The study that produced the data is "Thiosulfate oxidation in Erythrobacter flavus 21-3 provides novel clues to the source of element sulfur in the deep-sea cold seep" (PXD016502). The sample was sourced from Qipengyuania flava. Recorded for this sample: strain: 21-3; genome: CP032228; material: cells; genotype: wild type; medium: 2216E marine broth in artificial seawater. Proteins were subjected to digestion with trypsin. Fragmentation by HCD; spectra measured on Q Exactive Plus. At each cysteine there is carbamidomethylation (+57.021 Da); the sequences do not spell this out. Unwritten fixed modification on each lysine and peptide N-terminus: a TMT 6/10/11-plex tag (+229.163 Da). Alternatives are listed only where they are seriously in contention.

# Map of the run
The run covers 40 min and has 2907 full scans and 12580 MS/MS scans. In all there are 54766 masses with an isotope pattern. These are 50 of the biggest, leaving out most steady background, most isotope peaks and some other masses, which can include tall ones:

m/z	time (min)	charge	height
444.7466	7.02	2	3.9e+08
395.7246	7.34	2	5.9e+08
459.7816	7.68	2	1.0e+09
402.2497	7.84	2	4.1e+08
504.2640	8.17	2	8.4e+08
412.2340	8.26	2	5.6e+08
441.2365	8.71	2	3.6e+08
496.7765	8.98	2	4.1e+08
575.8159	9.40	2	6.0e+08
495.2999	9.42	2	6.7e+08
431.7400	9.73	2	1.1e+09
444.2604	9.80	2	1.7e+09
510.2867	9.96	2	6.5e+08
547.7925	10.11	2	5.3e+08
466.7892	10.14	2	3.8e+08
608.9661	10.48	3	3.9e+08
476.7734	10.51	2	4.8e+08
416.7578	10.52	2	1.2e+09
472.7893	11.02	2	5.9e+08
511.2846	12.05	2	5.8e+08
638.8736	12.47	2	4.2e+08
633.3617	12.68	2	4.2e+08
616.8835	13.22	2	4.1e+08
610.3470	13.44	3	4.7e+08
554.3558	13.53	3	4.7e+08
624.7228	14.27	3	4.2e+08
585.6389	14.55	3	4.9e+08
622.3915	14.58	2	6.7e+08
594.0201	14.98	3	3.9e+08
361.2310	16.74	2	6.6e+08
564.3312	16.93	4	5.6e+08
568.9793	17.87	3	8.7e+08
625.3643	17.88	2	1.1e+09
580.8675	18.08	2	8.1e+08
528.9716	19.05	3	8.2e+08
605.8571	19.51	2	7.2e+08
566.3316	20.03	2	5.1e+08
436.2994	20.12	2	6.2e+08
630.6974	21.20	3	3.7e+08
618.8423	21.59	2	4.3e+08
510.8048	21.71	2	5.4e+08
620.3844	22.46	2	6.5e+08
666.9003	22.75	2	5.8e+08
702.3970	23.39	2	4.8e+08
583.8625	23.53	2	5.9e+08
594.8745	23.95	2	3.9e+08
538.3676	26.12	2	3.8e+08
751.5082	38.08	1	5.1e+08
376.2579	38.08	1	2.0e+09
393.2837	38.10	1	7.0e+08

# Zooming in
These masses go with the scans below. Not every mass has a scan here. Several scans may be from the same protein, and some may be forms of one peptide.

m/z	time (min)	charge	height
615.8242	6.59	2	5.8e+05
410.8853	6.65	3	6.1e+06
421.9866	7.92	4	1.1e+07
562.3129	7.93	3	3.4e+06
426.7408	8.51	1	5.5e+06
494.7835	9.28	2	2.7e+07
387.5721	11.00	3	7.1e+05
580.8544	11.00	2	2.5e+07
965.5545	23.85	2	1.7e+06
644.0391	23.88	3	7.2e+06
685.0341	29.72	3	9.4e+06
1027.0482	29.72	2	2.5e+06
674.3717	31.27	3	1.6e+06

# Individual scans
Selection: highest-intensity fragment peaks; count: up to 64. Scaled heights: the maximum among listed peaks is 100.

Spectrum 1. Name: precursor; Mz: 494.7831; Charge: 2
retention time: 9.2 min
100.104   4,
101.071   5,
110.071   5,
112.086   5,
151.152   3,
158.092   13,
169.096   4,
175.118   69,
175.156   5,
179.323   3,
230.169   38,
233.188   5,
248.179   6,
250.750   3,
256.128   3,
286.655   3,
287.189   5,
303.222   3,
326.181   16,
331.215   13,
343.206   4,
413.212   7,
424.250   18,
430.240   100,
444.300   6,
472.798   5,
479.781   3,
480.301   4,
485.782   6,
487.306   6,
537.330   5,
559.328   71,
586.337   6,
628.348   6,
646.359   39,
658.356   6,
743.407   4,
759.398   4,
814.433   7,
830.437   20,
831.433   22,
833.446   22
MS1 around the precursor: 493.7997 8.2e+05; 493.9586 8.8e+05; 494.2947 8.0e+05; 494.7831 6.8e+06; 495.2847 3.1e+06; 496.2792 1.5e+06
ID: TLDSPAR
Certainty: 99%
Source protein: FecR protein domain-containing protein (D0Y83_09260, A0A5P6NBQ2, Qipengyuania flava)
Marked peaks:
ion	m/z
immonium R-NH3	112.086
y(1)-NH3	158.092
internal PA	169.096
y(1)	175.118
cleaved tag	230.169
internal SPA	256.128
a(1)	303.222
y(3)-NH3	326.181
b(1)	331.215
y(3)	343.206
y(4)-NH3	413.212
y(4)	430.240
b(2)	444.300
precursor-H2O(2+)	485.782
b(3)	559.328
b(4)-H2O	628.348
b(4)	646.359
y(6)	658.356
b(5)	743.407

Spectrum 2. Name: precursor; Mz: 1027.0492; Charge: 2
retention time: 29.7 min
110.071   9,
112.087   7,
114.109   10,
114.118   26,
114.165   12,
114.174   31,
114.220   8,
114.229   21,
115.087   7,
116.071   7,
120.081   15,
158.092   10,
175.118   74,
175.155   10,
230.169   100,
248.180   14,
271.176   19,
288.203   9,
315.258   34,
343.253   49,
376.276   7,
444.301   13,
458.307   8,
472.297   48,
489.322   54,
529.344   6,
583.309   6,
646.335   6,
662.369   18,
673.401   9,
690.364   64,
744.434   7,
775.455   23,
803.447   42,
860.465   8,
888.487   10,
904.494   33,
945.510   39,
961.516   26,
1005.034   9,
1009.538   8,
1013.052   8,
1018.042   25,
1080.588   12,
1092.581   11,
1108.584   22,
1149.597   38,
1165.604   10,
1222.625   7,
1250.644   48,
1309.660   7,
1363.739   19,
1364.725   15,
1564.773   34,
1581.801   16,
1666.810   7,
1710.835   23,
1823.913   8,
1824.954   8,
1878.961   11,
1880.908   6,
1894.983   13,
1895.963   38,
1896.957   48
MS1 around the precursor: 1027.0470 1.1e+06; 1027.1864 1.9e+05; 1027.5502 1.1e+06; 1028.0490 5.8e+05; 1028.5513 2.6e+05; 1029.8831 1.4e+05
ID: LEW[Dioxidation]LTGFGGSAGSAAVLR
Certainty: 90%
Source protein: Aminopeptidase P family protein (D0Y83_04240, A0A5P6N981, Qipengyuania flava)
Marked peaks:
ion	m/z
immonium R-NH3	112.087
immonium F	120.081
y(1)-NH3	158.092
y(1)	175.118
cleaved tag	230.169
y(2)-NH3	271.176
y(2)	288.203
a(1)	315.258
b(1)	343.253
a(2)	444.301
y(4)	458.307
b(2)	472.297
y(5)	529.344
a(3)	662.369
y(7)	673.401
b(3)	690.364
y(8)	744.434
a(4)	775.455
b(4)	803.447
y(10)	888.487
b(5)	904.494
y(11)	945.510
b(6)	961.516
precursor-H2O(2+)	1018.042
a(7)	1080.588
y(12)	1092.581
b(7)	1108.584
y(13)	1149.597
b(8)	1165.604
b(9)	1222.625
y(14)	1250.644
b(10)	1309.660
y(15)	1363.739
y(16)-NH3	1564.773
y(16)	1581.801
b(15)	1666.810
y(17)	1710.835
b(17)	1878.961

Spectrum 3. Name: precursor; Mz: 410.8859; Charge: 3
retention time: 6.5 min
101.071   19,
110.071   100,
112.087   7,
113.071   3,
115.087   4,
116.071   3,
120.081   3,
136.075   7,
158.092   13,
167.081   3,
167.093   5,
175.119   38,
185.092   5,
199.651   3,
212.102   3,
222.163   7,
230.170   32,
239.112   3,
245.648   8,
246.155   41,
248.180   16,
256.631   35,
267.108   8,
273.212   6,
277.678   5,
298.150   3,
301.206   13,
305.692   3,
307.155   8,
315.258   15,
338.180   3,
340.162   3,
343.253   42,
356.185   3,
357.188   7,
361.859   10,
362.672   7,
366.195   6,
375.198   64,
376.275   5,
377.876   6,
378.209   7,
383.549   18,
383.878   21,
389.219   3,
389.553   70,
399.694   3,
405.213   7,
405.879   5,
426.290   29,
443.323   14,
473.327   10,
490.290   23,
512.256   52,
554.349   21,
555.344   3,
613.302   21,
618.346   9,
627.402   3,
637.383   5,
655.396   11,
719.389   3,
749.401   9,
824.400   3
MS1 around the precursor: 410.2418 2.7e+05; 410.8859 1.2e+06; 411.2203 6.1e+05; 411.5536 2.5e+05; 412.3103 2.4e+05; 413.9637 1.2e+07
ID: LM[Oxidation]QTHEAR
Certainty: 99%
Source protein: Aminopeptidase P family protein (D0Y83_04240, A0A5P6N981, Qipengyuania flava)
Marked peaks:
ion	m/z
immonium Q	101.071
immonium H	110.071
immonium R-NH3	112.087
y(1)-NH3	158.092
y(1)	175.119
cleaved tag	230.170
internal TH	239.112
y(2)	246.155
y(4)(2+)	256.631
internal HE	267.108
y(5)-H2O(2+)	298.150
y(5)(2+)	307.155
a(1)	315.258
b(1)	343.253
y(3)-H2O	357.188
y(6)-NH3(2+)	362.672
y(3)	375.198
precursor-CH4SO(3+)	389.553
precursor-NH3(3+)	405.213
b(2)-CH4SO	426.290
b(2)	490.290
y(4)	512.256
b(3)-CH4SO	554.349
y(5)	613.302
b(3)	618.346
b(4)-CH4SO	655.396
b(4)	719.389
y(7)-CH4SO	824.400

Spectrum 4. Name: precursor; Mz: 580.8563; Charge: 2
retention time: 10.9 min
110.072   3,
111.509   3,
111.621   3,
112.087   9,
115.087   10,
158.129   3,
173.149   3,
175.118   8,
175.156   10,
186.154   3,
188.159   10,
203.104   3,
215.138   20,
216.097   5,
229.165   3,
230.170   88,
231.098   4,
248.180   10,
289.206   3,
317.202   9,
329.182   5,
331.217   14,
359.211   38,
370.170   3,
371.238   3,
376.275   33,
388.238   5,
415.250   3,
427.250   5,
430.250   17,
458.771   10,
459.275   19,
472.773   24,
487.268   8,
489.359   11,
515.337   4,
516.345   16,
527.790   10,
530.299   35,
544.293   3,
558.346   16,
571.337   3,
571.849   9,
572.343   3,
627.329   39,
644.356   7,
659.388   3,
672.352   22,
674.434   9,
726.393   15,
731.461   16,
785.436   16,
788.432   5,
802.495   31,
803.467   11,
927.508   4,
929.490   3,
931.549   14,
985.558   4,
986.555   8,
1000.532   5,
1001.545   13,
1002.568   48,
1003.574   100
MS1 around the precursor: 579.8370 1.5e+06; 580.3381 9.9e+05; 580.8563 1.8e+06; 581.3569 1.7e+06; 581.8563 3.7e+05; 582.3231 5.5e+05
ID: EAGGQLK
Certainty: 99%
Source protein: Aminopeptidase P family protein (D0Y83_04240, A0A5P6N981, Qipengyuania flava)
Marked peaks:
ion	m/z
cleaved tag	230.170
a(1)	331.217
b(1)	359.211
y(1)	376.275
b(2)	430.250
a(3)	459.275
b(3)	487.268
y(2)	489.359
b(4)	544.293
precursor-H2O(2+)	571.849
precursor-NH3(2+)	572.343
a(5)	644.356
b(5)	672.352
y(4)	674.434
y(5)	731.461
b(6)	785.436
y(6)	802.495

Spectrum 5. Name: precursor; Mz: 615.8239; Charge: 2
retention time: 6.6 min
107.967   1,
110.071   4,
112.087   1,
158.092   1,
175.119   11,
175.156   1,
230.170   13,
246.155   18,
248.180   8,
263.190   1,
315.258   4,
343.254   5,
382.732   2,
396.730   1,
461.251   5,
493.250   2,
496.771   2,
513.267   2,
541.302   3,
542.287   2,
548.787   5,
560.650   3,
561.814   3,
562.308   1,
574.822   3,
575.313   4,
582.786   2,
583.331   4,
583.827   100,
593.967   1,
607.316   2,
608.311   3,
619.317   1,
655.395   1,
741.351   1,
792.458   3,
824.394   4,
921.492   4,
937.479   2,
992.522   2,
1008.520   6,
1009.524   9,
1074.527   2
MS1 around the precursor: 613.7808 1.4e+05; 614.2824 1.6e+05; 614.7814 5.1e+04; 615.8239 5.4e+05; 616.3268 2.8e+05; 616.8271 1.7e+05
Same neutral mass as scan 3, at another charge and at about the same time. Recurring here: that scan's b(1), y(1) and y(2).
ID: LM[Oxidation]QTHEAR
Certainty: 99%
Source protein: Aminopeptidase P family protein (D0Y83_04240, A0A5P6N981, Qipengyuania flava)
Marked peaks:
ion	m/z
immonium H	110.071
immonium R-NH3	112.087
y(1)-NH3	158.092
y(1)	175.119
cleaved tag	230.170
y(2)	246.155
a(1)	315.258
b(1)	343.254
b(6)(2+)	493.250
precursor-CH4SO(2+)	583.827
precursor-NH3(2+)	607.316
b(4)-CH4SO	655.395
b(5)-CH4SO	792.458
y(7)-CH4SO	824.394
b(6)-CH4SO	921.492

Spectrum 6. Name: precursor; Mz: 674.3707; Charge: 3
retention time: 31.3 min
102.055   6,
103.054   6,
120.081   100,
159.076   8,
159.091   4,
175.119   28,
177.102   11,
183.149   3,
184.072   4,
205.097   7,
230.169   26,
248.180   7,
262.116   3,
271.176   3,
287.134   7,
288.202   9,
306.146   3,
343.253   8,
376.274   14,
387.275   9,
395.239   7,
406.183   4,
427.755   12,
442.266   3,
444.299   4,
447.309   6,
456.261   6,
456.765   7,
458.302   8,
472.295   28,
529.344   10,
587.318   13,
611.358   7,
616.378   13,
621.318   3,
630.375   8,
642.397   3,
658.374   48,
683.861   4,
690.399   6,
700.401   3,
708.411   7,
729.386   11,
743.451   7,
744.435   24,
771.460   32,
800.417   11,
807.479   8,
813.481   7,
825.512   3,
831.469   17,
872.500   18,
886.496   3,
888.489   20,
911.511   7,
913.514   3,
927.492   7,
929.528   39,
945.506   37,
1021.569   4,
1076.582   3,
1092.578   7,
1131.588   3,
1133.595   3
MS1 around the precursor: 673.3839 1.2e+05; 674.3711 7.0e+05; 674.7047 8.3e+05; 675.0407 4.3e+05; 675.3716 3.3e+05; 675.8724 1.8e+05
Compared with scan 2, this peptide measures about 31.99 Da lighter. Shared peaks include scan 2's y(1), y(2), y(4), y(5), y(8), y(10), y(11) and y(12). Moved by the same mass: that scan's b(3) to 658.374, b(4) to 771.460, b(5) to 872.500, b(6) to 929.528.
ID: LEWLTGFGGSAGSAAVLR
Certainty: 99%
Source protein: Aminopeptidase P family protein (D0Y83_04240, A0A5P6N981, Qipengyuania flava)
Marked peaks:
ion	m/z
immonium E	102.055
immonium F	120.081
internal TG	159.076
immonium W	159.091
y(1)	175.119
internal GF-CO	177.102
internal GF	205.097
cleaved tag	230.169
internal GFG	262.116
y(2)-NH3	271.176
internal AGSA	287.134
y(2)	288.202
internal TGF	306.146
b(1)	343.253
y(3)	387.275
a(2)	444.299
y(4)	458.302
b(2)	472.295
y(5)	529.344
y(6)	616.378
a(3)	630.375
b(3)	658.374
y(8)	744.435
b(4)	771.460
y(9)	831.469
b(5)	872.500
y(10)	888.489
b(6)-H2O	911.511
y(11)-H2O	927.492
b(6)	929.528
y(11)	945.506
y(12)	1092.578
y(13)-H2O	1131.588

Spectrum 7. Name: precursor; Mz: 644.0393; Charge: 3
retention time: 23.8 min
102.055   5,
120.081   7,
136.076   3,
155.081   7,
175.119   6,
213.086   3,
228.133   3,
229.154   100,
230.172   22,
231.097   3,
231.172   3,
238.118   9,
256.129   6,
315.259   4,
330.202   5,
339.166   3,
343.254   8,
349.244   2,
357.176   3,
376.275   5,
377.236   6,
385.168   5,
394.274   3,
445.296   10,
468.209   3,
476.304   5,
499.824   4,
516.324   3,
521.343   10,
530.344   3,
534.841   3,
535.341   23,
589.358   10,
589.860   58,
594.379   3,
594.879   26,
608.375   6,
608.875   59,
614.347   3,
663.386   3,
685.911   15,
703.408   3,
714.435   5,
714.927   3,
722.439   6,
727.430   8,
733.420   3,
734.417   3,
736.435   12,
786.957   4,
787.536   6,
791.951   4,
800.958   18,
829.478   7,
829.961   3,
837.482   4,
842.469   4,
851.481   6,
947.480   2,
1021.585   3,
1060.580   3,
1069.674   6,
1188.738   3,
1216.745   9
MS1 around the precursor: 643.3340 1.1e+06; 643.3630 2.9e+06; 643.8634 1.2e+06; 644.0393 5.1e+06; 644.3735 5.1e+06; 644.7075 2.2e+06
ID: ISKPGGAFPGTETPL
Certainty: 99%
Source protein: Aminopeptidase P family protein (D0Y83_04240, A0A5P6N981, Qipengyuania flava)
Marked peaks:
ion	m/z
immonium E	102.055
immonium F	120.081
internal PG	155.081
internal TE-H2O	213.086
y(2)	229.154
cleaved tag	230.172
internal TE	231.097
internal PGT-H2O	238.118
internal PGT	256.129
a(1)	315.259
y(3)	330.202
b(1)	343.254
internal PGTE	385.168
b(3)(2+)	394.274
internal SK	445.296
b(6)(2+)	499.824
b(7)(2+)	535.341
b(8)(2+)	608.875
b(10)(2+)	685.911
b(11)-H2O(2+)	727.430
b(11)(2+)	736.435
b(3)	787.536
b(12)-H2O(2+)	791.951
b(12)(2+)	800.958
b(13)-H2O(2+)	842.469
b(13)(2+)	851.481
b(7)	1069.674
b(8)	1216.745

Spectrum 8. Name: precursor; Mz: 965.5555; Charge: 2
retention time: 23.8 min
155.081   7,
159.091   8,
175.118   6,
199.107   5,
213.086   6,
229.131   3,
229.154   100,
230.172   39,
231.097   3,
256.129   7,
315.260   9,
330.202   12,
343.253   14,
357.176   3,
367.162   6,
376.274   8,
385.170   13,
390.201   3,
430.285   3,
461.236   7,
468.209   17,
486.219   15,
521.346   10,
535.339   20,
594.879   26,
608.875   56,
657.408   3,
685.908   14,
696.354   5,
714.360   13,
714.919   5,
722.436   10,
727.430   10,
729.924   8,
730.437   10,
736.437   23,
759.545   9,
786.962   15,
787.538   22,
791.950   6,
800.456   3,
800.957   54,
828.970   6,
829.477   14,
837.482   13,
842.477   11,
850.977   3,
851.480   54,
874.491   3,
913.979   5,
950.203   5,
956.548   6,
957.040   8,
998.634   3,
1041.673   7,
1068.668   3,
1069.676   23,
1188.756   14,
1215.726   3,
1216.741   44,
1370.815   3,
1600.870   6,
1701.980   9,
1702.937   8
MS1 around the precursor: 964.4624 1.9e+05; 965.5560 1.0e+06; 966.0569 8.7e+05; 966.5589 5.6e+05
The same neutral mass as scan 7, in a different charge state and at about the same time. Recurring here: scan 7's b(8), b(8)(2+), b(10)(2+), b(11)(2+), b(12)(2+), b(13)(2+), y(2) and y(3).
ID: ISKPGGAFPGTETPL
Certainty: 99%
Source protein: Aminopeptidase P family protein (D0Y83_04240, A0A5P6N981, Qipengyuania flava)
Marked peaks:
ion	m/z
internal PG	155.081
internal TP	199.107
internal TE-H2O	213.086
y(2)	229.154
cleaved tag	230.172
internal TE	231.097
internal PGT	256.129
a(1)	315.260
y(3)	330.202
b(1)	343.253
internal PGTE	385.170
b(2)	430.285
internal PGTET	486.219
b(7)(2+)	535.339
b(8)(2+)	608.875
b(9)(2+)	657.408
b(10)(2+)	685.908
y(7)-H2O	696.354
y(7)	714.360
b(11)-H2O(2+)	727.430
b(11)(2+)	736.437
a(3)	759.545
b(3)	787.538
b(12)-H2O(2+)	791.950
b(12)(2+)	800.957
b(13)-H2O(2+)	842.477
b(13)(2+)	851.480
precursor-H2O(2+)	956.548
precursor-NH3(2+)	957.040
b(6)	998.634
a(7)	1041.673
b(7)	1069.676
b(8)	1216.741
b(10)	1370.815

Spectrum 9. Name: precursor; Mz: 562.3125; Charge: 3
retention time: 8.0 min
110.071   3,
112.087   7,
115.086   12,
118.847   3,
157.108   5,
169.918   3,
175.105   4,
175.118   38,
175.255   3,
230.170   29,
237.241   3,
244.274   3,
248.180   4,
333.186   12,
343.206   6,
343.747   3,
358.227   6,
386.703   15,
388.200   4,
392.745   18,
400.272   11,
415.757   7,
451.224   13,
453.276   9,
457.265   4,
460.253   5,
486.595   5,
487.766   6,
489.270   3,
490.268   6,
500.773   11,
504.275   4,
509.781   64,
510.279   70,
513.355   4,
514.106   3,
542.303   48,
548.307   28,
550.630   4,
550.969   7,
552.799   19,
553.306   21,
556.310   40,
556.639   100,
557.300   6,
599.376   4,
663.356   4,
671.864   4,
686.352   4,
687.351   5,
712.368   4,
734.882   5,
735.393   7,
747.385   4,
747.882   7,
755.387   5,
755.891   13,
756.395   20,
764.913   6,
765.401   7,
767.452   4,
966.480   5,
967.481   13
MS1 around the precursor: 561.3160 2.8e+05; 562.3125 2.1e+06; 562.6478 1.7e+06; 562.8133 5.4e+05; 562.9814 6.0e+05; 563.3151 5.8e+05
ID: VAIRDESGERPAR
Certainty: 95%
Source protein: FecR protein domain-containing protein (D0Y83_09260, A0A5P6NBQ2, Qipengyuania flava)
Marked peaks:
ion	m/z
immonium R-NH3	112.087
y(1)-H2O	157.108
y(1)	175.118
cleaved tag	230.170
y(3)	343.206
y(7)(2+)	386.703
b(5)(2+)	392.745
b(2)	400.272
y(8)(2+)	451.224
b(6)(2+)	457.265
b(3)	513.355
precursor-H2O(3+)	556.310
precursor-NH3(3+)	556.639
b(10)-NH3(2+)	663.356
b(10)(2+)	671.864
b(12)-NH3(2+)	747.385
b(12)-NH3(2+) isotope	747.882
b(5)-NH3	767.452

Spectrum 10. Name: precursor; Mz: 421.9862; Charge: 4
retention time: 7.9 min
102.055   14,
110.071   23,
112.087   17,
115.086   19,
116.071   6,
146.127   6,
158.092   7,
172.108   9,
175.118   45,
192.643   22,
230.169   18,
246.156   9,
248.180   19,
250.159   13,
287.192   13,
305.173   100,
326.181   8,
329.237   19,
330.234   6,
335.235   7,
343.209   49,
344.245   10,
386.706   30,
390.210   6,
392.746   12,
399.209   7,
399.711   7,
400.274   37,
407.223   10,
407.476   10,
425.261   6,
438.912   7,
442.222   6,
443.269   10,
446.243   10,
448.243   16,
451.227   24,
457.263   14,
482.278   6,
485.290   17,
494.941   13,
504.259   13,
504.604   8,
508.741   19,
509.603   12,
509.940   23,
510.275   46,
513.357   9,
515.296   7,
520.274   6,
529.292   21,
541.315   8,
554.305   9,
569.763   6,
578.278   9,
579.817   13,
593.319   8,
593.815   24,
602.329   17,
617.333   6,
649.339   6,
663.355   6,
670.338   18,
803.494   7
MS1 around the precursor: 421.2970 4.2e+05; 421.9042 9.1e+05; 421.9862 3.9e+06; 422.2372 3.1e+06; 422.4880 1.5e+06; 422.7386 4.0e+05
The same neutral mass as scan 9, at another charge and at about the same time. The peaks in common include scan 9's b(2), b(3), b(5)(2+), b(6)(2+), y(1), y(3), y(7)(2+) and y(8)(2+).
ID: VAIRDESGERPAR
Certainty: 99%
Source protein: FecR protein domain-containing protein (D0Y83_09260, A0A5P6NBQ2, Qipengyuania flava)
Marked peaks:
ion	m/z
immonium E	102.055
immonium R-NH3	112.087
y(1)-NH3	158.092
y(3)(2+)	172.108
y(1)	175.118
cleaved tag	230.169
y(2)	246.156
y(4)(2+)	250.159
y(3)-NH3	326.181
b(1)	329.237
b(4)(2+)	335.235
y(3)	343.209
y(7)(2+)	386.706
b(5)(2+)	392.746
b(2)	400.274
y(8)-H2O(2+)	442.222
b(10)(3+)	448.243
y(8)(2+)	451.227
b(6)(2+)	457.263
y(4)-NH3	482.278
y(9)(2+)	508.741
b(3)	513.357
b(8)(2+)	529.292
y(10)-NH3(2+)	578.278
b(9)(2+)	593.815
b(10)-NH3(2+)	663.355
y(12)-NH3(2+)	670.338

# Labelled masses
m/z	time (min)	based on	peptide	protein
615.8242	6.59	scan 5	LM[Oxidation]QTHEAR	Aminopeptidase P family protein (A0A5P6N981)
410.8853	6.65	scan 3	LM[Oxidation]QTHEAR	Aminopeptidase P family protein (A0A5P6N981)
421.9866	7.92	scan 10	VAIRDESGERPAR	FecR protein domain-containing protein (A0A5P6NBQ2)
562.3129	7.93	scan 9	VAIRDESGERPAR	FecR protein domain-containing protein (A0A5P6NBQ2)
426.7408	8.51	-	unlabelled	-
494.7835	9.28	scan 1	TLDSPAR	FecR protein domain-containing protein (A0A5P6NBQ2)
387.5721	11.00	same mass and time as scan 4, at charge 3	EAGGQLK	Aminopeptidase P family protein (A0A5P6N981)
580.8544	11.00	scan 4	EAGGQLK	Aminopeptidase P family protein (A0A5P6N981)
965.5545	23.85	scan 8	ISKPGGAFPGTETPL	Aminopeptidase P family protein (A0A5P6N981)
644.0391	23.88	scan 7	ISKPGGAFPGTETPL	Aminopeptidase P family protein (A0A5P6N981)
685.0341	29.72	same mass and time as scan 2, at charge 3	LEW[Dioxidation]LTGFGGSAGSAAVLR	Aminopeptidase P family protein (A0A5P6N981)
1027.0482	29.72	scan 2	LEW[Dioxidation]LTGFGGSAGSAAVLR	Aminopeptidase P family protein (A0A5P6N981)
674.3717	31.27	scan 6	LEWLTGFGGSAGSAAVLR	Aminopeptidase P family protein (A0A5P6N981)

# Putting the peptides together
- Scans 1, 9 and 10: 2 peptides of FecR protein domain-containing protein (D0Y83_09260, A0A5P6NBQ2, Qipengyuania flava). These scans cover residues 55-67 and 208-214 of its 475 residues.
- Scans 2, 3, 4, 5, 6, 7 and 8: 4 peptides of Aminopeptidase P family protein (D0Y83_04240, A0A5P6N981, Qipengyuania flava). These scans cover residues 2-9, 45-62, 353-359 and 488-502 of its 601 residues.